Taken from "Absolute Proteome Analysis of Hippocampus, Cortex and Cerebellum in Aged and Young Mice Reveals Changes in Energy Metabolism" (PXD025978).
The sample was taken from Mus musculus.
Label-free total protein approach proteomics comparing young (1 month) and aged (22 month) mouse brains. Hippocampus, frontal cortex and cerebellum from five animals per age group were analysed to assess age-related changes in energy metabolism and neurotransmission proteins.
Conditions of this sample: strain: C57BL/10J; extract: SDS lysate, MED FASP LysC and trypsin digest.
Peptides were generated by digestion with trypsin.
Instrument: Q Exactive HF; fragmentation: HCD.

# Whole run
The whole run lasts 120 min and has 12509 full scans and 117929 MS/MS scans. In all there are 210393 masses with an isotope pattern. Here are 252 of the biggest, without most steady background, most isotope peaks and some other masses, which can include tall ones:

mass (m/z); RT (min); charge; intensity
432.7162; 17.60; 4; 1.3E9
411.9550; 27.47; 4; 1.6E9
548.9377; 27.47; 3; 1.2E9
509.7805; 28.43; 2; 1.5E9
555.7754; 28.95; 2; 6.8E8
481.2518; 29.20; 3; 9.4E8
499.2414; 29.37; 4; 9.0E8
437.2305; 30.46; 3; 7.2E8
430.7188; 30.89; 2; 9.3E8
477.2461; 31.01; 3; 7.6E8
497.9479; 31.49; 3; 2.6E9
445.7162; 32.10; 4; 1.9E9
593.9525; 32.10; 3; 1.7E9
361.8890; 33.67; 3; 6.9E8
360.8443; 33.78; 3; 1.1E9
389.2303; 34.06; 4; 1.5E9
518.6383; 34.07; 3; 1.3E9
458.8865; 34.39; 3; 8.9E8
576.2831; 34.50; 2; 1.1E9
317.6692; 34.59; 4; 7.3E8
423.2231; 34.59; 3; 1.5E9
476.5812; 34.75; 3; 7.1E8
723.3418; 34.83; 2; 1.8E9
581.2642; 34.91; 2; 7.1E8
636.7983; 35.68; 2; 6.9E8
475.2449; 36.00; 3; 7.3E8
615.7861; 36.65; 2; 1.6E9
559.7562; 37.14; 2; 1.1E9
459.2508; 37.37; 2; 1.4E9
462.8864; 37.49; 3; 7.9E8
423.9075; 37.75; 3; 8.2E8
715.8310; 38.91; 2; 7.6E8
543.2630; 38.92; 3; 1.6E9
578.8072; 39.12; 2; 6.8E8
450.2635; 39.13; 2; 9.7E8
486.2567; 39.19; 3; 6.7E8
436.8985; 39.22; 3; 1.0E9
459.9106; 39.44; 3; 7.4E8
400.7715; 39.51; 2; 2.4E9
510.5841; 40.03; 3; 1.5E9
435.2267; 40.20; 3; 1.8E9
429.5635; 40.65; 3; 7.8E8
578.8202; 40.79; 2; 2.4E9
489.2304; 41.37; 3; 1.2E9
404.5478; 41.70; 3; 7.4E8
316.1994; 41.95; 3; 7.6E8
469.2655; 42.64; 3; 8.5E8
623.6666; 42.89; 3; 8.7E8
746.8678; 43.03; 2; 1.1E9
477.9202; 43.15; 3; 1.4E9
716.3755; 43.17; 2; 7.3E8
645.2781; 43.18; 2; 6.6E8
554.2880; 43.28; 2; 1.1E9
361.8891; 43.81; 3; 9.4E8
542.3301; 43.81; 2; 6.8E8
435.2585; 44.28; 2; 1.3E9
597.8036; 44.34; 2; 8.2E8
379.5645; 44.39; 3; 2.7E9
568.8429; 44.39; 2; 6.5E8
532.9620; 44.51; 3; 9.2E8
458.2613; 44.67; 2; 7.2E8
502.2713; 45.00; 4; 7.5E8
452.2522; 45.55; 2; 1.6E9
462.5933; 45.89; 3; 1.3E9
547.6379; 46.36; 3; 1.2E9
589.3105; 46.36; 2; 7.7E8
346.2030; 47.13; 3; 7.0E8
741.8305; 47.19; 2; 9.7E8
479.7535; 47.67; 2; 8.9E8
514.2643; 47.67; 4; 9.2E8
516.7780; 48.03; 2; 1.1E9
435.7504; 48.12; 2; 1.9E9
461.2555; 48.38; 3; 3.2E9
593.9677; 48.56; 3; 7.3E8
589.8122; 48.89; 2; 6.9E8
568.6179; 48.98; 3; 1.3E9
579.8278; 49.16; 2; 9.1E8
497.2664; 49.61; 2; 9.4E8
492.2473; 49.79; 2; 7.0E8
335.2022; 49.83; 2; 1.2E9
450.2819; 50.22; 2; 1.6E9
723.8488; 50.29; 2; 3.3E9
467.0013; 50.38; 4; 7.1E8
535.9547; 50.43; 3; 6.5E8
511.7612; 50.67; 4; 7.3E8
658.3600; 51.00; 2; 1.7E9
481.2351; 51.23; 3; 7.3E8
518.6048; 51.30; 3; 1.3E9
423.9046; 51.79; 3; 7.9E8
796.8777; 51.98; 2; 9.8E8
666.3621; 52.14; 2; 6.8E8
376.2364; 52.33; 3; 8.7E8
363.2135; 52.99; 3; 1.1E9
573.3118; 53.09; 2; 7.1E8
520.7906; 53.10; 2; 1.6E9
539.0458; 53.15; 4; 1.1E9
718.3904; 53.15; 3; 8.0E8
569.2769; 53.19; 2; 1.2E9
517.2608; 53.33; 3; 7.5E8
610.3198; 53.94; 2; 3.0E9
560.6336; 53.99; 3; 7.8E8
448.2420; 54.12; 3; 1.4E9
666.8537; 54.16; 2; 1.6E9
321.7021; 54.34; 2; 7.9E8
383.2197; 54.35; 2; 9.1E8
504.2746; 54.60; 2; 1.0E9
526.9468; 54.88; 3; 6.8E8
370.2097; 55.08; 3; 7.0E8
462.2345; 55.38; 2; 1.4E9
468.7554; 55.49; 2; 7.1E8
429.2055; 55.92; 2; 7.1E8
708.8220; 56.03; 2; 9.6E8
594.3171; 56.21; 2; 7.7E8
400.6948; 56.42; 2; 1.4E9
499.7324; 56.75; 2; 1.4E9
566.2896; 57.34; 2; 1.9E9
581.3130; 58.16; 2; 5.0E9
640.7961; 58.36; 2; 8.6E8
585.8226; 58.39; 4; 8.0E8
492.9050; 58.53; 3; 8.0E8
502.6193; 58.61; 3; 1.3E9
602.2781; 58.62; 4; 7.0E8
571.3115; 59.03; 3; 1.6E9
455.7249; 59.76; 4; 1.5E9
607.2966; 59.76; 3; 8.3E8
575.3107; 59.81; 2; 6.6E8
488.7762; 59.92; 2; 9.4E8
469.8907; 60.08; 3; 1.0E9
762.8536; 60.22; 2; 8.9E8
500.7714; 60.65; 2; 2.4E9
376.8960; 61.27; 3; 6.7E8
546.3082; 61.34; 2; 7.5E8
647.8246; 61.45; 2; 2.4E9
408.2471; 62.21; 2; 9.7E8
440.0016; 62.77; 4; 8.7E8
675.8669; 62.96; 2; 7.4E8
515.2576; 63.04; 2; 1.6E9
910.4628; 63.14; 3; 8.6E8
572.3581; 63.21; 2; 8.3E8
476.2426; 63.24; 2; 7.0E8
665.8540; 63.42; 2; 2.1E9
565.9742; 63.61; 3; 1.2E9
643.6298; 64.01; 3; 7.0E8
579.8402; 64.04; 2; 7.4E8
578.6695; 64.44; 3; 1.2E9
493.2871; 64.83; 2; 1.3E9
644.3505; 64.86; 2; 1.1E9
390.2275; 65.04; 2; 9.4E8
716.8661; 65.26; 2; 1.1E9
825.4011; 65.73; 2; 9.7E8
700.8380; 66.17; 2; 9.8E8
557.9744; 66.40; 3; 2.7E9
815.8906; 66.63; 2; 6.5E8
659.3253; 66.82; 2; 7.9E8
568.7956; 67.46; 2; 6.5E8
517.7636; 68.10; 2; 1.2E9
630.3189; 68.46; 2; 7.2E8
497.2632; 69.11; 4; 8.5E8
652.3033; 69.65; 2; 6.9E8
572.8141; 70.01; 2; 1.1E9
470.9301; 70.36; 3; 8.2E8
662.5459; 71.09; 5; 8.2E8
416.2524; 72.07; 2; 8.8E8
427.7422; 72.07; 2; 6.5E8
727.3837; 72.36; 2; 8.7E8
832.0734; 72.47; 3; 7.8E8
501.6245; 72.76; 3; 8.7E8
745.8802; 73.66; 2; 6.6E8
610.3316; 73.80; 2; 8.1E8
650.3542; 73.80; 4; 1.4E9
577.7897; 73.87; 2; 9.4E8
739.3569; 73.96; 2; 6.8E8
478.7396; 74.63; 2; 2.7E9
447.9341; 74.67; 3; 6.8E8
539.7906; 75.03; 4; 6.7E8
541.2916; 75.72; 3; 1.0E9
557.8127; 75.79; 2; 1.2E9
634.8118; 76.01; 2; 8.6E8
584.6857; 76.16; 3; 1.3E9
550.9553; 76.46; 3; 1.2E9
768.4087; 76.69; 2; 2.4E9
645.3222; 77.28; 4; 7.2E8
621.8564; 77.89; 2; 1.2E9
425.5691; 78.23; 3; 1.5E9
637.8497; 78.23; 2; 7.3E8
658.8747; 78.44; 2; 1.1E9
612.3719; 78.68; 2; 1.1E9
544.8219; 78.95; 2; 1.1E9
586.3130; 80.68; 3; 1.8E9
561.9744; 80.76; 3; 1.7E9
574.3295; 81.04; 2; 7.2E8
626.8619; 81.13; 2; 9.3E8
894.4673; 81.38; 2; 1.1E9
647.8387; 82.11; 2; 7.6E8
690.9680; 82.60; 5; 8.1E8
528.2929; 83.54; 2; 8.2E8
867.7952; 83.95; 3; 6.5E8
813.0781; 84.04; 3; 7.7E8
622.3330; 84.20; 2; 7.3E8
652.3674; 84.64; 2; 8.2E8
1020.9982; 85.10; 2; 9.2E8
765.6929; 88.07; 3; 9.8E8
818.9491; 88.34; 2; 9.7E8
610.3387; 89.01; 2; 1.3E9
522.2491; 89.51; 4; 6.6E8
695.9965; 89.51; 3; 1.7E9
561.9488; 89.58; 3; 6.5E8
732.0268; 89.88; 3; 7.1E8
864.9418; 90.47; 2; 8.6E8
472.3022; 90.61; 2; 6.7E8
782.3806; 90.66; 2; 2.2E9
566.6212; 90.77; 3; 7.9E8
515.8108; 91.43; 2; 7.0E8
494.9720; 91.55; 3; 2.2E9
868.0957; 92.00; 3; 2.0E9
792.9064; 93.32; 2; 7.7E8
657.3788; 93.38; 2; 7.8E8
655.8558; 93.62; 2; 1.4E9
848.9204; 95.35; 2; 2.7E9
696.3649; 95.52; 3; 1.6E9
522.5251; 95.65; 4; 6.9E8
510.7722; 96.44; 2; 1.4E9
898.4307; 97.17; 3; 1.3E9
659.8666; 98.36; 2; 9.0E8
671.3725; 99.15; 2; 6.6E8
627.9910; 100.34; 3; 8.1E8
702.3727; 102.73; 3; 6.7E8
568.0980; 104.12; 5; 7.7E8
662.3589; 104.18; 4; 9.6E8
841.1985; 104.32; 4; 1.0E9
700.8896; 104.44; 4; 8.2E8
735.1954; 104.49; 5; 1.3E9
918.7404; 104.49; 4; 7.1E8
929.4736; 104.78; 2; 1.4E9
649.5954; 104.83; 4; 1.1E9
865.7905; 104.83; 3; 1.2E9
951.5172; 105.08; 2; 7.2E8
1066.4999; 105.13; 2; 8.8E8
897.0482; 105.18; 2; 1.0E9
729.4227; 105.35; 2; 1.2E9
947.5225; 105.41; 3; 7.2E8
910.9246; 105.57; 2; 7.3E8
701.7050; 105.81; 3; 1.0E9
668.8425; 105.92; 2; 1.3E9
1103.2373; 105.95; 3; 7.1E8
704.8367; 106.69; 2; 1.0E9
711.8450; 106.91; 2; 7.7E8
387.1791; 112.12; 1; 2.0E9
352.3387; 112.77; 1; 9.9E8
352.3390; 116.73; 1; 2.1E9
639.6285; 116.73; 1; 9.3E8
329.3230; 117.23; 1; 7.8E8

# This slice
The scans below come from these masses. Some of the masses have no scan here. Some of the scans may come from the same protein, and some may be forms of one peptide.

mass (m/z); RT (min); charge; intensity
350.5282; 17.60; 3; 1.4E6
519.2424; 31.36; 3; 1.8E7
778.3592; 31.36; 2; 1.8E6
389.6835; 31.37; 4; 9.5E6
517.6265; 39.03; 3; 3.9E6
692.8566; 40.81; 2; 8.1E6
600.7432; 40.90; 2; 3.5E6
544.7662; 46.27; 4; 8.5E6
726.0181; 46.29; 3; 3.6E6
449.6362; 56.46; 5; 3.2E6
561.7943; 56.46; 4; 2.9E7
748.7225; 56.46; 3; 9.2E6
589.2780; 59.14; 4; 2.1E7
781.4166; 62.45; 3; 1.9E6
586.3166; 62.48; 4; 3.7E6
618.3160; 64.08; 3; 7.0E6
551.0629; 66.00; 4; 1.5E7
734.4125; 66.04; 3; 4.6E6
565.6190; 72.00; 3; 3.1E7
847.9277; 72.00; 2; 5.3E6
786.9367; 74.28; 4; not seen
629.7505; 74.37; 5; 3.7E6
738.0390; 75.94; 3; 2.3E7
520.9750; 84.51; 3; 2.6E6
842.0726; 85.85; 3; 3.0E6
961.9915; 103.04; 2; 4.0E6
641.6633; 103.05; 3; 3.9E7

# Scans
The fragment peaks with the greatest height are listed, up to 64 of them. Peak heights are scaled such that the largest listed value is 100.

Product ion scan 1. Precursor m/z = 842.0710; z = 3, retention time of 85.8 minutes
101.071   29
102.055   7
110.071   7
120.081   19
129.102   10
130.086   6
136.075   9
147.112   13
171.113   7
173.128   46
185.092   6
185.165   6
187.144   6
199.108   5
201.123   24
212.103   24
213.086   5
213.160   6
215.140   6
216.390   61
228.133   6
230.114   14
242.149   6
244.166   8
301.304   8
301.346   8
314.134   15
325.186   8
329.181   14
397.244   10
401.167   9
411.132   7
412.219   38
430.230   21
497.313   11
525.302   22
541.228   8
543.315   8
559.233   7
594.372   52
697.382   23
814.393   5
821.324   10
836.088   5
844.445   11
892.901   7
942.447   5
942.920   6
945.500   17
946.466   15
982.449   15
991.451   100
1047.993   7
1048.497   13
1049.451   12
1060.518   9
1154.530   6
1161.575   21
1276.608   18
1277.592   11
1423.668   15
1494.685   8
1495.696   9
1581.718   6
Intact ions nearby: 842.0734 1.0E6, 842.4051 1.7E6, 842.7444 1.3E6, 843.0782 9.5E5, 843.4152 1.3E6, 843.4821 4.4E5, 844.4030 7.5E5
Labelled peaks:
y(1) +K: 147.112
y(2) +P: 244.166
y(4) +PR: 497.313
y(5) +P: 594.372
y(6) +C: 697.382
y(7) +F: 844.445
y(8) +T: 945.500
y(9) +D: 1060.518
y(10) +T: 1161.575
y(11) +D: 1276.608
y(12) +F: 1423.668
y(13) +A: 1494.685
y(14) +S: 1581.718
y(17) 2+ +TDS: 942.920
y(18) 2+ +P: 991.451
y(19) 2+ +L: 1047.993
b(2) +SL: 201.123
b(3) +Q: 329.181
b(4) +T: 430.230
b(5) +L: 543.315
y(1)-H2O: 129.102
y(1)-NH3: 130.086
y(18)-H2O 2+: 982.449
b(4)-H2O: 412.219
b(5)-H2O: 525.302
a(2): 173.128
int PT-CO: 171.113
int TL-CO: 187.144
int PT: 199.108
int QT-H2O: 212.103
int TL: 215.140
int QT: 230.114
int LQ: 242.149
int PTD: 314.134
int PTDS: 401.167
int PTDSSA: 559.233
imm Q: 101.071
imm F: 120.081
y(19) 2+ M+1: 1048.497
y(13) M+1: 1495.696
Peptide call: SLQTLPTDSSAFDTDTFCPPRPK
Reliability: very high
From: Mitochondrial dynamics protein MID51 (Mief1, Q8BGV8)

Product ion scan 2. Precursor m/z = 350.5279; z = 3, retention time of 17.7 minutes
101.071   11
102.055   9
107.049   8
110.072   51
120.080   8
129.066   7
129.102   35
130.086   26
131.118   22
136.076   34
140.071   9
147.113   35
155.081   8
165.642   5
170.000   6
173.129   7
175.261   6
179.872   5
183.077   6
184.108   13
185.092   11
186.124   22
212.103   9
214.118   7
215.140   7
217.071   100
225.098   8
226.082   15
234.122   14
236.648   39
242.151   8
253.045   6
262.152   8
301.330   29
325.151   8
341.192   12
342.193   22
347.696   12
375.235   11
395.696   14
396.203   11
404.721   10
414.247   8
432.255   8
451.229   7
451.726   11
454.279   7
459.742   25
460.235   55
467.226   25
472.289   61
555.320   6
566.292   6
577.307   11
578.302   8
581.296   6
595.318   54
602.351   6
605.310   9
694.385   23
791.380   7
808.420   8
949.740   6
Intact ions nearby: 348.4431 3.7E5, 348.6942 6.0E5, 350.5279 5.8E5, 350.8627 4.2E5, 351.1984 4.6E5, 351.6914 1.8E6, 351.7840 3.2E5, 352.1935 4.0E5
Labelled peaks:
y(1) +K: 147.113
y(3) +RE: 432.255
y(4) +Y: 595.318
y(5) +V: 694.385
y(5) 2+: 347.696
y(6) +N: 808.420
y(6) 2+: 404.721
b(2) +LQ: 242.151
y(1)-H2O: 129.102
y(1)-NH3: 130.086
y(3)-H2O: 414.247
y(4)-H2O: 577.307
y(6)-NH3 2+: 396.203
y(7)-H2O 2+: 459.742
y(7)-NH3 2+: 460.235
imm Q: 101.071
imm E: 102.055
imm Y: 136.076
Peptide call: LQNVYREK
Reliability: very high
From: NEDD8-activating enzyme E1 regulatory subunit (Nae1, Q8VBW6)

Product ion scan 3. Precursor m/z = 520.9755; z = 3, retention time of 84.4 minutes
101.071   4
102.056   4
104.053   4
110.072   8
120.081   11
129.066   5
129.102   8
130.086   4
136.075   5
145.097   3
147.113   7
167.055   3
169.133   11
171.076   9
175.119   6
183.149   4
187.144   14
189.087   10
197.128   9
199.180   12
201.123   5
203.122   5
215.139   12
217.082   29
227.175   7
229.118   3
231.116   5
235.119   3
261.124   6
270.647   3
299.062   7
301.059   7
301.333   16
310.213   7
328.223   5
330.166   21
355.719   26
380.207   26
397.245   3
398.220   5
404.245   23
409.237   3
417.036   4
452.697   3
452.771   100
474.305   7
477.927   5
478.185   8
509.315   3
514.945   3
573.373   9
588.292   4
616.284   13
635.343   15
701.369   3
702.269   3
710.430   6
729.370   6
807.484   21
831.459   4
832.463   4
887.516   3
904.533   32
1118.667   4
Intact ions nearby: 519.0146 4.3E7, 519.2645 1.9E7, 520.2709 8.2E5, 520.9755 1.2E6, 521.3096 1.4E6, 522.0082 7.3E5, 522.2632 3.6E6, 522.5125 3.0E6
Labelled peaks:
y(1) +R: 175.119
y(4) +TVV: 474.305
y(5) +V: 573.373
y(6) +H: 710.430
y(6) 2+: 355.719
y(7) +P: 807.484
y(7) 2+: 404.245
y(8) +P: 904.533
y(8) 2+: 452.771
y(9) 2+ +L: 509.315
y(10) +T: 1118.667
b(2) +TD: 217.082
b(3) +L: 330.166
y(8)-NH3: 887.516
a(2): 189.087
int IT-CO: 187.144
int IT-H2O: 197.128
int LI-CO: 199.180
int VT: 201.123
int IT: 215.139
int LI: 227.175
int DL: 229.118
int PH: 235.119
int LIT-H2O: 310.213
int LIT: 328.223
imm H: 110.072
Peptide call: TDLITLPPHVTVVR
Reliability: very high
From: Leucine-rich repeat-containing protein 47 (Lrrc47, Q505F5)

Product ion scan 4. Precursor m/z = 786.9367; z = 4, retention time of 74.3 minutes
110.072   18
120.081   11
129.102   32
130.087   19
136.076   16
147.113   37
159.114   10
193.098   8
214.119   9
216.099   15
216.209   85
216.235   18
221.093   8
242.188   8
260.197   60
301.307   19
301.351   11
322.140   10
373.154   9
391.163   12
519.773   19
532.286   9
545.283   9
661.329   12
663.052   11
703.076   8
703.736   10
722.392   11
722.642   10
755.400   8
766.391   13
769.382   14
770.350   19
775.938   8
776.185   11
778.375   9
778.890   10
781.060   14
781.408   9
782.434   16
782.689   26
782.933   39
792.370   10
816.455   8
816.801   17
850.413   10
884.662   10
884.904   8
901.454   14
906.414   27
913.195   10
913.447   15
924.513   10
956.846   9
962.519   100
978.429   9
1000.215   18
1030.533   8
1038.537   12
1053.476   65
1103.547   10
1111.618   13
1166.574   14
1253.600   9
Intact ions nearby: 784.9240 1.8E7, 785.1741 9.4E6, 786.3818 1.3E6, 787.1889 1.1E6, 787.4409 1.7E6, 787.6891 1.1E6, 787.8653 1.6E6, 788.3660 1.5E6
Labelled peaks:
y(1) +K: 147.113
y(2) +L: 260.197
y(19) 3+: 703.076
y(20) 2+ +D: 1111.618
b(10): 1038.537
b(10) 2+: 519.773
b(23) 3+: 816.455
b(27) 3+: 962.519
b(28) 3+ +L: 1000.215
y(1)-H2O: 129.102
y(1)-NH3: 130.087
y(2)-H2O: 242.188
prec-H2O 4+: 782.434
prec-NH3 4+: 782.689
imm H: 110.072
imm Y: 136.076
prec-NH3 4+ M+1: 782.933
Peptide call: RTAATIATHDLQAVRGPLLYAARPPEDLK
Reliability: low
From: Leucine-rich repeat-containing protein 47 (Lrrc47, Q505F5), if the peptide is right
Probable second peptide in the scan: GYTSIFNMETQQR [z=2] - b(2) 221.093, b(3) 322.140, y(4) 532.286, y(5) 661.329, y(6) 792.370, y(7) 906.414, y(8) 1053.476, y(10) 1253.600

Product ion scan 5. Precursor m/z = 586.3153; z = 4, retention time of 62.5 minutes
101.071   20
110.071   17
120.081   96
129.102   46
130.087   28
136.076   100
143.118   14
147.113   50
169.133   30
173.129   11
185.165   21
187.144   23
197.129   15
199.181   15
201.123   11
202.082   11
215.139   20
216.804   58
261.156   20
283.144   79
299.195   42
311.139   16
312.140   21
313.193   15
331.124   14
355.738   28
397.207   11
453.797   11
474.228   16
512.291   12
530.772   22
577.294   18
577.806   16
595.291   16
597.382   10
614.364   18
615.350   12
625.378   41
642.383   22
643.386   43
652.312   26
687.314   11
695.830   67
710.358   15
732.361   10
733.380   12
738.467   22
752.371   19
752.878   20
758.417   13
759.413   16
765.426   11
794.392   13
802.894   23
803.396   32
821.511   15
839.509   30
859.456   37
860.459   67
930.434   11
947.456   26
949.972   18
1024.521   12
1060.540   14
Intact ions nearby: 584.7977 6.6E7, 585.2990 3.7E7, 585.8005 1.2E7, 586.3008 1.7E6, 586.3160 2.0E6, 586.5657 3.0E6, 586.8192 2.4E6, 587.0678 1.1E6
Labelled peaks:
y(1) +K: 147.113
y(2) +N: 261.156
y(6): 732.361
y(8) +SQ: 947.456
y(8) 2+: 474.228
y(9) +L: 1060.540
y(9) 2+: 530.772
y(10) 2+ +E: 595.291
y(11) 2+ +N: 652.312
y(12) 2+ +S: 695.830
y(13) 2+ +L: 752.371
y(14) 2+ +T: 802.894
b(4): 512.291
b(5) +L: 625.378
b(5) 2+: 313.193
b(6) +L: 738.467
b(7) +T: 839.509
y(1)-H2O: 129.102
y(1)-NH3: 130.087
y(8)-NH3: 930.434
y(12)-NH3 2+: 687.314
y(14)-NH3 2+: 794.392
b(7)-H2O: 821.511
a(5): 597.382
int SNE: 331.124
imm Q: 101.071
y(13) 2+ M+1: 752.878
y(14) 2+ M+1: 803.396
Peptide call: VQRQLLTLSNELSQARDENK
Reliability: very high
From: Ezrin (Ezr, P26040)

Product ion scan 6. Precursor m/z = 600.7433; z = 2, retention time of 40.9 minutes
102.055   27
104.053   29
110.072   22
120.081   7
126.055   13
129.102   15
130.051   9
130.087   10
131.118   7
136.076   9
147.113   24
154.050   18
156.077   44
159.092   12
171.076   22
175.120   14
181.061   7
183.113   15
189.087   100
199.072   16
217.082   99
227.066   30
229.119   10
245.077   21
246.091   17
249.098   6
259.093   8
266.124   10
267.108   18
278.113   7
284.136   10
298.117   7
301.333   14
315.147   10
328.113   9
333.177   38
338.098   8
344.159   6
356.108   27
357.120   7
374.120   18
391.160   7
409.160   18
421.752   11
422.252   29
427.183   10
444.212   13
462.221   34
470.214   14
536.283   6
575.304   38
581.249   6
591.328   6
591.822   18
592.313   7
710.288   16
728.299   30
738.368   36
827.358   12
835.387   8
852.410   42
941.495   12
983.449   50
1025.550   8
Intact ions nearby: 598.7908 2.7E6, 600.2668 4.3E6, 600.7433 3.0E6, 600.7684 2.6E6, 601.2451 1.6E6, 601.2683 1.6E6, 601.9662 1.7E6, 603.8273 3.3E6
Labelled peaks:
y(1) +H: 156.077
y(2) +Q: 284.136
y(3) +W: 470.214
y(5) +EE: 728.299
b(2) +ED: 245.077
b(3) +E: 374.120
y(2)-H2O: 266.124
y(2)-NH3: 267.108
y(4)-H2O: 581.249
y(5)-H2O: 710.288
b(2)-H2O: 227.066
b(3)-H2O: 356.108
a(1): 102.055
a(2): 217.082
imm H: 110.072
imm W: 159.092
Peptide call: EDEVEEWQH
Reliability: very high
From: Ezrin (Ezr, P26040)

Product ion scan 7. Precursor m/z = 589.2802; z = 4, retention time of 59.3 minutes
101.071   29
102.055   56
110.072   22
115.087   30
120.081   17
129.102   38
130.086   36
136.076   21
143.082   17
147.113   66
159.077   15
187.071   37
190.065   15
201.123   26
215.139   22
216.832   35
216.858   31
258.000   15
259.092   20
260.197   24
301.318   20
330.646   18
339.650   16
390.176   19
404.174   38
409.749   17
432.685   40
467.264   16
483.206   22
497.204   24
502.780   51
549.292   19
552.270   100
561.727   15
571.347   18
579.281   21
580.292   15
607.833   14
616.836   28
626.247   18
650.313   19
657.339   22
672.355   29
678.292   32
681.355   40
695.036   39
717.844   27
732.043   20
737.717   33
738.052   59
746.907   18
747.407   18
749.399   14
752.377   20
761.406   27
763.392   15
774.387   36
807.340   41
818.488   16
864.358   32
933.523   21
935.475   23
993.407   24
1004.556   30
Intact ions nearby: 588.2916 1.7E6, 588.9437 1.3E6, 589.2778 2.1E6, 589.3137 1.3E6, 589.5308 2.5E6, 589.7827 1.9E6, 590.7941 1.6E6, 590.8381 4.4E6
Labelled peaks:
y(1) +K: 147.113
y(2) +L: 260.197
y(7): 818.488
y(7) 2+: 409.749
y(8) +D: 933.523
y(8) 2+: 467.264
y(9) +A: 1004.556
y(9) 2+: 502.780
y(11) 2+ +EV: 616.836
y(12) 2+ +E: 681.355
y(14) 2+ +GE: 774.387
b(6): 678.292
b(6) 2+: 339.650
b(7) +E: 807.340
b(7) 2+: 404.174
b(8) +G: 864.358
b(8) 2+: 432.685
b(9) +E: 993.407
b(9) 2+: 497.204
b(10) 2+ +E: 561.727
b(11) 2+ +E: 626.247
y(1)-H2O: 129.102
y(1)-NH3: 130.086
y(11)-H2O 2+: 607.833
y(12)-H2O 2+: 672.355
b(6)-H2O 2+: 330.646
int SA: 159.077
int GE: 187.071
int EE: 259.092
imm Q: 101.071
imm E: 102.055
imm H: 110.072
Peptide call: [-17.0265]-QHRESGEGEEEVADSARLMLK
Reliability: very high
From: Leucine-rich repeat-containing protein 47 (Lrrc47, Q505F5)

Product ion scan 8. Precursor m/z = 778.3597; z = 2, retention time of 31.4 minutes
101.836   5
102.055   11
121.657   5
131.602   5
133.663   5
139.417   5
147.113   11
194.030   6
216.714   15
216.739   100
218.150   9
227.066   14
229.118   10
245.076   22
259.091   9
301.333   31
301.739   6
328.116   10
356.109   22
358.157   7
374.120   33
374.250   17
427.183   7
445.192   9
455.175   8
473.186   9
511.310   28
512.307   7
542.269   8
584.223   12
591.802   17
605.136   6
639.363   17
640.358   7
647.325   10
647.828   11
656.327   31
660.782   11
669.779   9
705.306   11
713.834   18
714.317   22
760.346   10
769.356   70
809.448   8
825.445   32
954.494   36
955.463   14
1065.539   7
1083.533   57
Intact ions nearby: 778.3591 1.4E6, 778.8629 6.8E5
Compared with scan 6, the neutral mass is about 355.23 Da heavier. The peaks in common include scan 6's b(2) and b(3). Shifted by that mass: that scan's y(1) to 511.310 (y(4) here), y(2) to 639.363 (y(5) here), y(3) to 825.445 (y(6) here), y(5) to 1083.533 (y(8) here).
Labelled peaks:
y(1) +K: 147.113
y(2) +A: 218.150
y(3) +R: 374.250
y(4) +H: 511.310
y(5) +Q: 639.363
y(6) +W: 825.445
y(7) +E: 954.494
y(8) +E: 1083.533
y(8) 2+: 542.269
y(9) 2+ +V: 591.802
y(10) 2+ +E: 656.327
y(11) 2+ +D: 713.834
b(2) +ED: 245.076
b(3) +E: 374.120
b(4) +V: 473.186
b(10) 2+: 669.779
b(11) 2+ +A: 705.306
y(10)-H2O 2+: 647.325
b(2)-H2O: 227.066
b(3)-H2O: 356.109
b(4)-H2O: 455.175
b(5)-H2O: 584.223
b(10)-H2O 2+: 660.782
a(1): 102.055
a(4): 445.192
prec-H2O 2+: 769.356
int EV: 229.118
int EE: 259.091
y(10)-H2O 2+ M+1: 647.828
Peptide call: EDEVEEWQHRAK
Reliability: very high
From: Ezrin (Ezr, P26040)

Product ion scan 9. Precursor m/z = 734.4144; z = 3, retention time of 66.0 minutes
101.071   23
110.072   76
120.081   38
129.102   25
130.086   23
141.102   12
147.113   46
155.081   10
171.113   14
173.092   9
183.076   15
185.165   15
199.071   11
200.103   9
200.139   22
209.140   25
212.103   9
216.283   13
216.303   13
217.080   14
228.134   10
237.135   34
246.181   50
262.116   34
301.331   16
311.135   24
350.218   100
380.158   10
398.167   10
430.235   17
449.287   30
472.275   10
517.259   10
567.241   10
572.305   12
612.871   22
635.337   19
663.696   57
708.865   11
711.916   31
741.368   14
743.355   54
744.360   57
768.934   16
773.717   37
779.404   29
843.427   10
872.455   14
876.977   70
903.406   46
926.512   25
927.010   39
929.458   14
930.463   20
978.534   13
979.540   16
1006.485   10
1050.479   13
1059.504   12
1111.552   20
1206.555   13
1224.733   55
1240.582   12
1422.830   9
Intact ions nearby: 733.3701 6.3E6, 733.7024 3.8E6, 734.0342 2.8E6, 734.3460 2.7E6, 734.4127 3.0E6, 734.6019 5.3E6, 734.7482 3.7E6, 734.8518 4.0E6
Labelled peaks:
y(1) +K: 147.113
y(2) +V: 246.181
y(4) +PE: 472.275
y(11): 1224.733
y(11) 2+: 612.871
y(13) +PT: 1422.830
y(13) 2+: 711.916
y(14) 2+ +N: 768.934
y(16) 2+ +SE: 876.977
y(17) 2+ +V: 926.512
y(18) 3+ +H: 663.696
b(3) +VLH: 350.218
b(4) +V: 449.287
b(7) +SEN: 779.404
b(18) 2+: 978.534
y(1)-H2O: 129.102
y(1)-NH3: 130.086
a(2): 185.165
imm H: 110.072
y(17) 2+ M+1: 927.010
Peptide call: VLHVSENPTPLTVRVSPEVK
Reliability: high
From: Leucine-rich repeat-containing protein 47 (Lrrc47, Q505F5)

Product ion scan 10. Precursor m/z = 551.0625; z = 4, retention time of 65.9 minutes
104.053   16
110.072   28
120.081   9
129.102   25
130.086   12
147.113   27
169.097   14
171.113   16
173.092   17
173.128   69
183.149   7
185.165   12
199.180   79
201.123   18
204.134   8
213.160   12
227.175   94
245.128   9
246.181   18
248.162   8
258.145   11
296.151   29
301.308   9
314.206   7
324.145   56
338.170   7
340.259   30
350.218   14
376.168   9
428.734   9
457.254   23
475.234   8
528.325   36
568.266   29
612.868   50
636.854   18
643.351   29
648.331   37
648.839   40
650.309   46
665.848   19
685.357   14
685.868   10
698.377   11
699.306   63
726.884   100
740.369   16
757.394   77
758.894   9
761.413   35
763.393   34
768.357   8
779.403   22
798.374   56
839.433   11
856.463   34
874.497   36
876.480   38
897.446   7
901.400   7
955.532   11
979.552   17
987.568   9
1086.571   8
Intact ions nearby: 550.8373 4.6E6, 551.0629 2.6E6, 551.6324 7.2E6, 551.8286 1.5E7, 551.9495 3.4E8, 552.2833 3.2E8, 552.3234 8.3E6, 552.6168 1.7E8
Same neutral mass as scan 9, in a different charge state and at about the same time. The peaks in common include scan 9's b(3), b(7), y(1), y(2) and y(11) 2+.
Labelled peaks:
y(1) +K: 147.113
y(2) +V: 246.181
y(11) 2+: 612.868
b(2) +VL: 213.160
b(3) +H: 350.218
b(7): 779.403
y(1)-H2O: 129.102
y(1)-NH3: 130.086
b(13)-NH3 2+: 685.868
a(2): 185.165
imm H: 110.072
Peptide call: VLHVSENPTPLTVRVSPEVK
Reliability: high
From: Leucine-rich repeat-containing protein 47 (Lrrc47, Q505F5)
Probable second peptide in the scan: HWPFMVVNDAGRPK [z=3] - b(2) 324.145, y(5) 528.325, b(4) 568.266, y(6) 643.351, b(5) 699.306, y(7) 757.394, b(6) 798.374, y(8) 856.463, b(7) 897.446, y(9) 955.532, y(10) 1086.571

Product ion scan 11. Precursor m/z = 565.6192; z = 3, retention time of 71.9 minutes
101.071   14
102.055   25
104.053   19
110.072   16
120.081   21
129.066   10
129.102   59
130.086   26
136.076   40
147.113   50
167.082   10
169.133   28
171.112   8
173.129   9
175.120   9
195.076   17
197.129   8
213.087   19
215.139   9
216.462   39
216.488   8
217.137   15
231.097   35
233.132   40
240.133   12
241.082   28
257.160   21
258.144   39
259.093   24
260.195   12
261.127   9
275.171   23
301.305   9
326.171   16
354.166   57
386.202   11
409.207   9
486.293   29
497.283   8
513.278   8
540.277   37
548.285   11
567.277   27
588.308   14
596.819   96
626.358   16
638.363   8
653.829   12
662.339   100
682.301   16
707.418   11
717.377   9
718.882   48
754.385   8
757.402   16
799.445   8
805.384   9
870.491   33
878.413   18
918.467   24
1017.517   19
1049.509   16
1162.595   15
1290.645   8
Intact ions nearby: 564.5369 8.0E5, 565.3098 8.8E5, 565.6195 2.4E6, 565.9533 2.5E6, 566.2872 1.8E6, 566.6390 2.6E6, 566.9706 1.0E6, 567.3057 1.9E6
Labelled peaks:
y(1) +K: 147.113
y(2) +Q: 275.171
y(4) +YE: 567.277
y(5) +D: 682.301
y(8) 2+ +RLQ: 540.277
y(9) 2+ +L: 596.819
y(10) 2+ +M: 662.339
y(11) 2+ +L: 718.882
b(2) +EE: 259.093
y(1)-H2O: 129.102
y(1)-NH3: 130.086
y(2)-H2O: 257.160
y(2)-NH3: 258.144
y(3)-H2O: 386.202
y(9)-NH3 2+: 588.308
y(10)-NH3 2+: 653.829
b(2)-H2O: 241.082
b(3)-H2O: 354.166
b(6)-H2O: 754.385
a(1): 102.055
a(2): 231.097
int RLQD: 513.278
imm Q: 101.071
imm M: 104.053
imm Y: 136.076
Peptide call: EELMLRLQDYEQK
Reliability: very high
From: Ezrin (Ezr, P26040)

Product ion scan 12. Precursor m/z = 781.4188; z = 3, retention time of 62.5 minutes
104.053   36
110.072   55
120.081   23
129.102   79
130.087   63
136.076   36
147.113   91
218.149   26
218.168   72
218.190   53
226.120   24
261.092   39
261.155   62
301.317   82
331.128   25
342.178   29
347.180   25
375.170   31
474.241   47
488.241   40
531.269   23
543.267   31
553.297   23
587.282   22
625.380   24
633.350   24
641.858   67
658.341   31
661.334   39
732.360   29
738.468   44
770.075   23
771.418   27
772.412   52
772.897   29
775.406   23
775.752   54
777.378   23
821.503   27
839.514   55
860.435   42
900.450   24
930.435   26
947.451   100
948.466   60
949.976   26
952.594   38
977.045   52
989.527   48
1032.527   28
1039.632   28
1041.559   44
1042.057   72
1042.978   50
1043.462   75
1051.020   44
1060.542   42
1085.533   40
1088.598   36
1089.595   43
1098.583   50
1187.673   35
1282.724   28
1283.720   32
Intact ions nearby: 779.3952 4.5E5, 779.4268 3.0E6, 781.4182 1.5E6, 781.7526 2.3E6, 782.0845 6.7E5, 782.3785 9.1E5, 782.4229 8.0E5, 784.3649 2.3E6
The same neutral mass as scan 5, in a different charge state and at about the same time. Shared peaks include that scan's b(5), b(6), b(7), y(1), y(2), y(6), y(8) and y(9).
Labelled peaks:
y(1) +K: 147.113
y(2) +N: 261.155
y(5) +RDE: 661.334
y(6) +A: 732.360
y(7) +Q: 860.435
y(8) +S: 947.451
y(8) 2+: 474.241
y(9) +L: 1060.542
b(5): 625.380
b(6) +L: 738.468
b(7) +T: 839.514
b(8) +L: 952.594
b(9) +S: 1039.632
b(11) +NE: 1282.724
b(11) 2+: 641.858
b(17) 2+: 977.045
b(18) 2+ +E: 1041.559
b(19) 2+ +N: 1098.583
y(1)-H2O: 129.102
y(1)-NH3: 130.087
y(8)-NH3: 930.435
b(7)-H2O: 821.503
b(11)-NH3 2+: 633.350
b(18)-H2O 2+: 1032.527
prec-H2O 3+: 775.406
prec-NH3 3+: 775.752
int SNE: 331.128
b(18) 2+ M+1: 1042.057
b(11) M+1: 1283.720
Peptide call: VQRQLLTLSNELSQARDENK
Reliability: very high
From: Ezrin (Ezr, P26040)
Probable second peptide in the scan: AM[+15.9949]GVVVATGVNTEIGK [z=2] - b(4) 375.170, y(10) 989.527, y(11) 1088.598, y(12) 1187.673

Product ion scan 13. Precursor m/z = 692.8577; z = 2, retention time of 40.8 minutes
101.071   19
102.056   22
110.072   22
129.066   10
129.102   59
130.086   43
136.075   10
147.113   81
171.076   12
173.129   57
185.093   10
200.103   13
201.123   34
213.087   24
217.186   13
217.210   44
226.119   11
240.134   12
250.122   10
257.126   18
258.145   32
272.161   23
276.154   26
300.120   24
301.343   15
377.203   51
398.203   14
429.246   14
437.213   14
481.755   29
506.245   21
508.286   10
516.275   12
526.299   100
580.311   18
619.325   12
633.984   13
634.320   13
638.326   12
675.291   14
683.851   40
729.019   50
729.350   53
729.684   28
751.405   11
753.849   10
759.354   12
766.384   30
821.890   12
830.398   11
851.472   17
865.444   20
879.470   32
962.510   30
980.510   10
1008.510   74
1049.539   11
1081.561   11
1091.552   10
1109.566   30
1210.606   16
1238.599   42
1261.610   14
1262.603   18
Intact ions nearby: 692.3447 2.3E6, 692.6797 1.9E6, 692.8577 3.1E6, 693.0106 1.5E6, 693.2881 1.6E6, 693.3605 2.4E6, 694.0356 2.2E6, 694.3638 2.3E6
Labelled peaks:
y(1) +K: 147.113
y(2) +E: 276.154
y(3) +T: 377.203
y(4) +E: 506.245
y(5) +L: 619.325
y(8) 2+ +RQQ: 516.275
b(5): 638.326
b(6) +Q: 766.384
b(7) +L: 879.470
b(8) +E: 1008.510
b(9) +T: 1109.566
b(10) +E: 1238.599
y(1)-H2O: 129.102
y(1)-NH3: 130.086
y(2)-H2O: 258.145
b(9)-H2O: 1091.552
a(7): 851.472
a(8): 980.510
a(9): 1081.561
a(10): 1210.606
prec-H2O 2+: 683.851
imm Q: 101.071
imm E: 102.056
Peptide call: [-17.0265]-QLERQQLETEK
Reliability: very high
From: Ezrin (Ezr, P26040)
Probable second peptide in the scan: SLAASGAQQPDSPGGPQPPGQK [z=3] - b(2) 201.123, b(3) 272.161, y(4) 429.246, y(5) 526.299, y(7) 751.405, y(10) 962.510, y(11) 1049.539, y(13) 1261.610

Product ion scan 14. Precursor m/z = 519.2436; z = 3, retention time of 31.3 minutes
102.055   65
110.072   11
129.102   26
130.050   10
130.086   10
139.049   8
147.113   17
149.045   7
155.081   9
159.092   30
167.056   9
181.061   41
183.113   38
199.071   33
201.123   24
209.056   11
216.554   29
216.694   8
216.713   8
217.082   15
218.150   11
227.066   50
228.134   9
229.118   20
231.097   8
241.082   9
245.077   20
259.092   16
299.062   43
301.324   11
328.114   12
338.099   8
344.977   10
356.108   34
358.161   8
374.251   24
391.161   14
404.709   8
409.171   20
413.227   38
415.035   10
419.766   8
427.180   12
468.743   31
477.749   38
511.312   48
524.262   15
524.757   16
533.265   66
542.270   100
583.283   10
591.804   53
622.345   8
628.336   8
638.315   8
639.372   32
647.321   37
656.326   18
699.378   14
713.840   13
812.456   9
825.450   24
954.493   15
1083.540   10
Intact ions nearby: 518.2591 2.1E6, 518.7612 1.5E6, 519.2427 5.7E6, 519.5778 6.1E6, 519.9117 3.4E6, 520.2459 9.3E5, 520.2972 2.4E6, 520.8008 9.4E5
Same neutral mass as scan 8, in a different charge state and at about the same time. The peaks in common include scan 8's y(5), y(6), y(7), y(8), y(8) 2+, y(9) 2+, y(10) 2+ and y(11) 2+.
Labelled peaks:
y(1) +K: 147.113
y(2) +A: 218.150
y(3) +R: 374.251
y(4) +H: 511.312
y(5) +Q: 639.372
y(6) +W: 825.450
y(6) 2+: 413.227
y(7) +E: 954.493
y(7) 2+: 477.749
y(8) +E: 1083.540
y(8) 2+: 542.270
y(9) 2+ +V: 591.804
y(10) 2+ +E: 656.326
y(11) 2+ +D: 713.840
b(2) +ED: 245.077
y(1)-H2O: 129.102
y(1)-NH3: 130.086
y(2)-NH3: 201.123
y(5)-NH3: 622.345
y(7)-H2O 2+: 468.743
y(8)-H2O 2+: 533.265
y(10)-H2O 2+: 647.321
b(2)-H2O: 227.066
b(3)-H2O: 356.108
a(1): 102.055
a(2): 217.082
int EV: 229.118
int EE-CO: 231.097
int EE-H2O: 241.082
int EE: 259.092
int EVE: 358.161
imm H: 110.072
imm W: 159.092
Peptide call: EDEVEEWQHRAK
Reliability: very high
From: Ezrin (Ezr, P26040)

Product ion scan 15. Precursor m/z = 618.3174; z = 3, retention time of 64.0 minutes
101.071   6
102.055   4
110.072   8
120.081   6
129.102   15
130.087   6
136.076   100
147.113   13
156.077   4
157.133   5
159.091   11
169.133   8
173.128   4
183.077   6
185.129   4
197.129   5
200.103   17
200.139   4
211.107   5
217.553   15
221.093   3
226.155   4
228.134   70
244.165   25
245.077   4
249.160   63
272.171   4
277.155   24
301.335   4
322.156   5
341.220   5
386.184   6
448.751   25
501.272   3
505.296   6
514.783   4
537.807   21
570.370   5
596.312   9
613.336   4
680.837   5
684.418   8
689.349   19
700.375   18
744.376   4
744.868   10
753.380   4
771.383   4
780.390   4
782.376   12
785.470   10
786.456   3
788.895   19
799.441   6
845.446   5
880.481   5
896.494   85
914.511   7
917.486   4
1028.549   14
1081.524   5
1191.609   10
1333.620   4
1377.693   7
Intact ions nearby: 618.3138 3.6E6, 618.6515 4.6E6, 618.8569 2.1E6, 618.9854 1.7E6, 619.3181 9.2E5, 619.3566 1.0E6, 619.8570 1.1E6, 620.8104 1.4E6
Labelled peaks:
y(1) +K: 147.113
y(2) +P: 244.165
y(5) +GRI: 570.370
y(6) +N: 684.418
y(7) +T: 785.470
y(8) +E: 914.511
y(9) +N: 1028.549
y(9) 2+: 514.783
y(10) +Y: 1191.609
y(10) 2+: 596.312
y(11) +W: 1377.693
y(11) 2+: 689.349
y(12) 2+ +Q: 753.380
y(13) 2+ +A: 788.895
y(14) 2+ +L: 845.446
b(2) +YL: 277.155
y(1)-H2O: 129.102
y(1)-NH3: 130.087
y(2)-H2O: 226.155
y(8)-H2O: 896.494
y(8)-H2O 2+: 448.751
y(11)-NH3 2+: 680.837
y(12)-H2O 2+: 744.376
y(12)-NH3 2+: 744.868
y(13)-NH3 2+: 780.390
a(2): 249.160
int LA-CO: 157.133
int LA: 185.129
int AQ: 200.103
int AQW: 386.184
imm Q: 101.071
imm E: 102.055
imm Y: 136.076
imm W: 159.091
Peptide call: YLAQWYNETNGRIPK
Reliability: very high
From: NEDD8-activating enzyme E1 regulatory subunit (Nae1, Q8VBW6)

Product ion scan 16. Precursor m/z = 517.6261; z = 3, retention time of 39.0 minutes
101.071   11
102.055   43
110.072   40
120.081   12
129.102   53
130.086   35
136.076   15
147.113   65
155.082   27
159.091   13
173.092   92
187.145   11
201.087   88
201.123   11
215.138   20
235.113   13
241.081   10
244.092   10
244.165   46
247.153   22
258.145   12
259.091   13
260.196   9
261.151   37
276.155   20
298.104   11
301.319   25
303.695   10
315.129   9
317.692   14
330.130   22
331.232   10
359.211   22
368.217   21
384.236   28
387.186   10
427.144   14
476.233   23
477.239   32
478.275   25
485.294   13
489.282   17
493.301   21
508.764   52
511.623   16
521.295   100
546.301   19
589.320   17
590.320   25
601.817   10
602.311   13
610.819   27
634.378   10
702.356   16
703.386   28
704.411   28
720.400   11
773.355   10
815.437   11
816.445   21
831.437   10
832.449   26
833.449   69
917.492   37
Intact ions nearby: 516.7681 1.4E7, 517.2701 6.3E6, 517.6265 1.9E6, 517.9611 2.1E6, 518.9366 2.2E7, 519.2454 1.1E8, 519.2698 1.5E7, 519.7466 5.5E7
Labelled peaks:
y(1) +K: 147.113
y(2) +L: 260.196
y(3) +A: 331.232
y(7): 816.445
y(8) +T: 917.492
b(3) +RVQ: 384.236
b(4) +H: 521.295
b(4) 2+: 261.151
b(5) +L: 634.378
b(5) 2+: 317.692
b(6) 2+ +T: 368.217
b(8) 2+ +LE: 489.282
b(9) 2+ +N: 546.301
b(10) 2+ +E: 610.819
y(1)-H2O: 129.102
y(1)-NH3: 130.086
b(2)-NH3 2+: 120.081
b(6)-H2O 2+: 359.211
b(10)-H2O 2+: 601.817
b(10)-NH3 2+: 602.311
a(4): 493.301
prec-H2O 3+: 511.623
int NEA: 315.129
int VQHL: 478.275
imm Q: 101.071
imm E: 102.055
imm H: 110.072
Peptide call: RVQHLTLENEALK
Reliability: very high
From: Kinesin-like protein KIFC2 (Kifc2, O08672)

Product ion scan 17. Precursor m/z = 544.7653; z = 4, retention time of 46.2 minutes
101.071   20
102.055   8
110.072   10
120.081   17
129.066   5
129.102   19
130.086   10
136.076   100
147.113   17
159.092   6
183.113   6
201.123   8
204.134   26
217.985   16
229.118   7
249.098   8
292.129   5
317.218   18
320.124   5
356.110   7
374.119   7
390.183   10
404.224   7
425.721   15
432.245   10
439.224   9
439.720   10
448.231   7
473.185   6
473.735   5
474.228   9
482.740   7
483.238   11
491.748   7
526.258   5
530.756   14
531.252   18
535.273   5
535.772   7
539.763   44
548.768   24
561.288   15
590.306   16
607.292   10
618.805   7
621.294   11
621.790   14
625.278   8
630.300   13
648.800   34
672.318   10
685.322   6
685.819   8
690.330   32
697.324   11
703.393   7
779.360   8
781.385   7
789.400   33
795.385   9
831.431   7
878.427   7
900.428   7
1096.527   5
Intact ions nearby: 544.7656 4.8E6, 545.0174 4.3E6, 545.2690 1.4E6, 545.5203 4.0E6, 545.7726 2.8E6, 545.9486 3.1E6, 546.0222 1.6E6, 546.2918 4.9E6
Labelled peaks:
y(1) +K: 147.113
y(2) +G: 204.134
y(3) +I: 317.218
y(4) +D: 432.245
y(5) +E: 561.288
y(6) +E: 690.330
y(7) +V: 789.400
b(8) 2+: 448.231
b(9) 2+ +S: 491.748
b(10) +N: 1096.527
b(10) 2+: 548.768
b(11) 2+ +Y: 630.300
y(1)-H2O: 129.102
y(1)-NH3: 130.086
y(6)-H2O: 672.318
y(8)-NH3: 900.428
b(2)-NH3: 249.098
b(7)-NH3: 779.360
b(7)-NH3 2+: 390.183
b(8)-NH3: 878.427
b(8)-H2O 2+: 439.224
b(8)-NH3 2+: 439.720
b(9)-H2O 2+: 482.740
b(9)-NH3 2+: 483.238
b(10)-H2O 2+: 539.763
b(11)-H2O 2+: 621.294
b(11)-NH3 2+: 621.790
b(12)-H2O 2+: 685.322
b(12)-NH3 2+: 685.819
a(1): 101.071
int VE-CO: 201.123
int VE: 229.118
int YQ: 292.129
int EED-H2O: 356.110
int EED: 374.119
int VEED: 473.185
imm E: 102.055
imm H: 110.072
imm Y: 136.076
Peptide call: QHGRYPGVSNYQVEEDIGK
Reliability: very high
From: NEDD8-activating enzyme E1 regulatory subunit (Nae1, Q8VBW6)

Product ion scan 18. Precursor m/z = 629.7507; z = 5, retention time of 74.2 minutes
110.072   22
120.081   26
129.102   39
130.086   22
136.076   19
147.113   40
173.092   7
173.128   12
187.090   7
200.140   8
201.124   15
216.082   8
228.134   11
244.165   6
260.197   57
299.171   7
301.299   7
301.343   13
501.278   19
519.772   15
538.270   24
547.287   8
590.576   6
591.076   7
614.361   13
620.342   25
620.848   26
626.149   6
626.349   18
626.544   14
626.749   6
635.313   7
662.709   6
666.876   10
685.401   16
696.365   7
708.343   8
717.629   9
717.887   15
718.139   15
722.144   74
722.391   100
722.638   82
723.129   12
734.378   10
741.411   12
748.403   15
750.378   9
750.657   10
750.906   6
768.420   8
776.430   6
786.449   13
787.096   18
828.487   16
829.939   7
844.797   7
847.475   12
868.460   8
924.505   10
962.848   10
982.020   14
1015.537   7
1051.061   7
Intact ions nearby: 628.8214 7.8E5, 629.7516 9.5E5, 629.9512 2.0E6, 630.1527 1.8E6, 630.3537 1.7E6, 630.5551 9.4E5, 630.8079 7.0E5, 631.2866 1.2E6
Labelled peaks:
y(1) +K: 147.113
y(2) +L: 260.197
y(20) 3+: 741.411
y(21) 3+ +H: 787.096
b(5): 501.278
b(6) +I: 614.361
b(7) +A: 685.401
b(8) +T: 786.449
b(10) 2+ +HD: 519.772
b(19) 3+: 662.709
y(1)-H2O: 129.102
y(1)-NH3: 130.086
b(6)-NH3 2+: 299.171
prec-H2O 5+: 626.149
prec-NH3 5+: 626.349
imm H: 110.072
imm Y: 136.076
Peptide call: RTAATIATHDLQAVRGPLLYAARPPEDLK
Reliability: high
From: Leucine-rich repeat-containing protein 47 (Lrrc47, Q505F5)

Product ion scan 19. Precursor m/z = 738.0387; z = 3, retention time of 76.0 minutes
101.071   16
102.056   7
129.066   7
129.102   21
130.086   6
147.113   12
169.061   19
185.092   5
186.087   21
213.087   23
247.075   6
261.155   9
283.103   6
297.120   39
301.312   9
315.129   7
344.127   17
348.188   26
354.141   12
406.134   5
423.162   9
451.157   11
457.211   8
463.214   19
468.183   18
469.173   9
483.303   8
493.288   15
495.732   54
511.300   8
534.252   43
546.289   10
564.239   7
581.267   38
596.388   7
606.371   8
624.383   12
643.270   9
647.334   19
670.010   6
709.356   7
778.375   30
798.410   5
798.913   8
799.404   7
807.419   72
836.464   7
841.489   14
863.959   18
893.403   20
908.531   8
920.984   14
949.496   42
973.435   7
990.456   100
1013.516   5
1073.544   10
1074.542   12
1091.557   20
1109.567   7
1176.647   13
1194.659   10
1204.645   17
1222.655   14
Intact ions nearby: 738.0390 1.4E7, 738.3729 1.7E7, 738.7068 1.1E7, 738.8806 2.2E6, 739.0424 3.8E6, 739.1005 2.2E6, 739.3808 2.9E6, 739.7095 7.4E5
Labelled peaks:
y(1) +K: 147.113
y(2) +N: 261.155
y(3) +S: 348.188
y(4) +D: 463.214
y(5) +A: 534.252
y(6) +I: 647.334
y(7) +M: 778.375
y(8) +D: 893.403
y(9) +P: 990.456
y(9) 2+: 495.732
y(13) 2+: 709.356
y(15) 2+ +PV: 807.419
y(16) 2+ +L: 863.959
y(17) 2+ +N: 920.984
y(18) 2+ +G: 949.496
y(19) 2+ +Q: 1013.516
b(3) +EGQ: 315.129
b(11): 1109.567
b(12) +I: 1222.655
y(1)-H2O: 129.102
y(1)-NH3: 130.086
y(9)-NH3: 973.435
y(15)-H2O 2+: 798.410
y(15)-NH3 2+: 798.913
b(2)-H2O: 169.061
b(3)-H2O: 297.120
b(4)-H2O: 354.141
b(5)-H2O: 468.183
b(6)-H2O: 581.267
b(11)-H2O: 1091.557
b(12)-H2O: 1204.645
a(1): 102.056
a(12): 1194.659
int PD-CO: 185.092
int GQ: 186.087
int PD: 213.087
int DM: 247.075
int PDM: 344.127
int IPDM: 457.211
int PVRGT: 511.300
int PVRGTI: 624.383
imm Q: 101.071
Peptide call: EGQGNLPVRGTIPDMIADSNK
Reliability: very high
From: NEDD8-activating enzyme E1 regulatory subunit (Nae1, Q8VBW6)

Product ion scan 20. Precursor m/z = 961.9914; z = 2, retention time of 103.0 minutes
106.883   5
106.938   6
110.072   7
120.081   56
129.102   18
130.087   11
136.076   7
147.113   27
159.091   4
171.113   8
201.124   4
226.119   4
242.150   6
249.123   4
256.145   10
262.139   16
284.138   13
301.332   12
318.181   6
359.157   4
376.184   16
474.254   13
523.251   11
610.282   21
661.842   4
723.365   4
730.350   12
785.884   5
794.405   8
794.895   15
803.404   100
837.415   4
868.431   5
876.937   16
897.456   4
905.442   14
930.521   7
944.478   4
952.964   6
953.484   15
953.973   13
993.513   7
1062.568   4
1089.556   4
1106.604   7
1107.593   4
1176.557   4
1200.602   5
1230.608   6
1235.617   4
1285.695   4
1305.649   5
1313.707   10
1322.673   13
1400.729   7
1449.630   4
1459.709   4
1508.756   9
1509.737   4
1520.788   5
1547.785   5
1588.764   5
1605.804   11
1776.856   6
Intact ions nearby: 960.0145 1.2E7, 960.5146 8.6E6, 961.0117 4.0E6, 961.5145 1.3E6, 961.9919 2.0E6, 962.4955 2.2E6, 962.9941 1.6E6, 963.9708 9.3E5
Labelled peaks:
y(1) +K: 147.113
y(2) +D: 262.139
y(3) +N: 376.184
y(4) +F: 523.251
y(5) +S: 610.282
y(6) +I: 723.365
y(7) +N: 837.415
y(8) +R: 993.513
y(9) +I: 1106.604
y(10) +E: 1235.617
y(11) +S: 1322.673
y(11) 2+: 661.842
y(12) +W: 1508.756
y(13) +P: 1605.804
y(13) 2+: 803.404
y(14) 2+ +F: 876.937
y(15) 2+ +G: 905.442
b(2) +IG: 171.113
b(3) +F: 318.181
b(10): 1200.602
b(11) +I: 1313.707
b(12) +S: 1400.729
b(13) +F: 1547.785
b(15) +ND: 1776.856
y(1)-H2O: 129.102
y(1)-NH3: 130.087
y(3)-NH3: 359.157
y(9)-NH3: 1089.556
y(11)-NH3: 1305.649
y(13)-NH3: 1588.764
y(13)-H2O 2+: 794.405
y(13)-NH3 2+: 794.895
y(14)-NH3 2+: 868.431
prec-NH3 2+: 953.484
int IS: 201.124
int PW-CO: 256.145
int PW: 284.138
imm F: 120.081
imm W: 159.091
Peptide call: IGFPWSEIRNISFNDK
Reliability: very high
From: Ezrin (Ezr, P26040) (or a close relative)

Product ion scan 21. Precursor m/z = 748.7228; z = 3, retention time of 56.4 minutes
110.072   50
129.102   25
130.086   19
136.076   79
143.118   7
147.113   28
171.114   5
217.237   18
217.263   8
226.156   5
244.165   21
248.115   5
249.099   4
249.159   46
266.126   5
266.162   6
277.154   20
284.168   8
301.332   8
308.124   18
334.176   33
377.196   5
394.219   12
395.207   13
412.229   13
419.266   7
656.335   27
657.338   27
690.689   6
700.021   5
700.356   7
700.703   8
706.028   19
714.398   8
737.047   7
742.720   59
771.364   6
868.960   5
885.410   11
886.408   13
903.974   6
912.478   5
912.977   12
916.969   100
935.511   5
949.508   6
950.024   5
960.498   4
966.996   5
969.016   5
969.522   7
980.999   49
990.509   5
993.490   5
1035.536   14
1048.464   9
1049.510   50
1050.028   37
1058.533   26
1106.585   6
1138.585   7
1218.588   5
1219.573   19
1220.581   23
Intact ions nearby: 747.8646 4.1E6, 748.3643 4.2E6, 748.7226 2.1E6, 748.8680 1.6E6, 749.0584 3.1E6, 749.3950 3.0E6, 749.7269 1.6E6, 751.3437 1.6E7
Labelled peaks:
y(1) +K: 147.113
y(2) +H: 284.168
y(3) +Q: 412.229
y(9): 1138.585
y(14) 2+: 868.960
y(15) 2+ +S: 912.478
y(16) 2+ +L: 969.016
y(17) 3+ +Y: 700.703
b(3) +SGY: 308.124
b(9): 993.490
b(10) +I: 1106.585
b(16) 2+: 916.969
b(17) 2+ +Q: 980.999
b(18) 2+ +H: 1049.510
y(1)-H2O: 129.102
y(1)-NH3: 130.086
y(2)-H2O: 266.162
y(3)-H2O: 394.219
y(3)-NH3: 395.207
y(15)-NH3 2+: 903.974
y(16)-NH3 2+: 960.498
b(12)-H2O 2+: 657.338
prec-H2O 3+: 742.720
int QH: 266.126
imm H: 110.072
imm Y: 136.076
y(15) 2+ M+1: 912.977
y(16) 2+ M+1: 969.522
Peptide call: SGYLSSERLIPQRVMDQHK
Reliability: high
From: Ezrin (Ezr, P26040)
Probable second peptide in the scan: YLGLYNDPNSNPK [z=2] - y(2) 244.165, b(2) 277.154, b(3) 334.176, y(6) 656.335, y(7) 771.364, y(9) 1048.464

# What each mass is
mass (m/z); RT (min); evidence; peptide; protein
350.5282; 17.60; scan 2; LQNVYREK; Nae1
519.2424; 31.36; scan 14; EDEVEEWQHRAK; Ezr
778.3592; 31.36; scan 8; EDEVEEWQHRAK; Ezr
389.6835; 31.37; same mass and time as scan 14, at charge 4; EDEVEEWQHRAK; Ezr
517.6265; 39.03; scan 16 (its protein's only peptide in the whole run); RVQHLTLENEALK; Kifc2 (rests on one peptide)
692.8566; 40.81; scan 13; [-17.0265]-QLERQQLETEK; Ezr
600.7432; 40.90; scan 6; EDEVEEWQH; Ezr
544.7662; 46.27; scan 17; QHGRYPGVSNYQVEEDIGK; Nae1
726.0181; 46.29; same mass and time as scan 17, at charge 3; QHGRYPGVSNYQVEEDIGK; Nae1
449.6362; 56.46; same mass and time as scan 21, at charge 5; SGYLSSERLIPQRVMDQHK; Ezr
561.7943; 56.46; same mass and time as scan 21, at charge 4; SGYLSSERLIPQRVMDQHK; Ezr
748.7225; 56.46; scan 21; SGYLSSERLIPQRVMDQHK; Ezr
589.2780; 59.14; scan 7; [-17.0265]-QHRESGEGEEEVADSARLMLK; Lrrc47
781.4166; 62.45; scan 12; VQRQLLTLSNELSQARDENK; Ezr
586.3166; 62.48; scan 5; VQRQLLTLSNELSQARDENK; Ezr
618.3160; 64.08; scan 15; YLAQWYNETNGRIPK; Nae1
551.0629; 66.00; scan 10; VLHVSENPTPLTVRVSPEVK; Lrrc47
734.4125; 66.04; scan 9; VLHVSENPTPLTVRVSPEVK; Lrrc47
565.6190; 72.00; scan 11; EELMLRLQDYEQK; Ezr
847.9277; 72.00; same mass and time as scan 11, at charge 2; EELMLRLQDYEQK; Ezr
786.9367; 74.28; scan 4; RTAATIATHDLQAVRGPLLYAARPPEDLK (uncertain); Lrrc47, if the peptide is right
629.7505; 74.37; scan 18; RTAATIATHDLQAVRGPLLYAARPPEDLK; Lrrc47
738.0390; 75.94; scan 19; EGQGNLPVRGTIPDMIADSNK; Nae1
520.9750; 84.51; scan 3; TDLITLPPHVTVVR; Lrrc47
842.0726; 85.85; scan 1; SLQTLPTDSSAFDTDTFCPPRPK; Mief1
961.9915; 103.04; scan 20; IGFPWSEIRNISFNDK; Ezr (or a close relative)
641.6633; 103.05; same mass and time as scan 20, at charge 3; IGFPWSEIRNISFNDK; Ezr (or a close relative)

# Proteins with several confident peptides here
- Scans 2, 15, 17 and 19: 4 peptides of NEDD8-activating enzyme E1 regulatory subunit (Nae1, Q8VBW6). These scans cover residues 221-235, 318-338, 342-349 and 438-456 of its 534 residues.
- Scans 3, 7, 9, 10 and 18: 4 peptides of Leucine-rich repeat-containing protein 47 (Lrrc47, Q505F5). These scans cover residues 289-329, 369-397 and 568-581 of its 581 residues. Scan 4 may belong here too.
- Scans 5, 6, 8, 11, 12, 13, 14, 20 and 21: 7 peptides of Ezrin (Ezr, P26040). These scans cover residues 144-162, 238-253, 317-327, 345-357, 439-450 and 527-546 of its 586 residues. 1 of the peptides could also come from a close relative.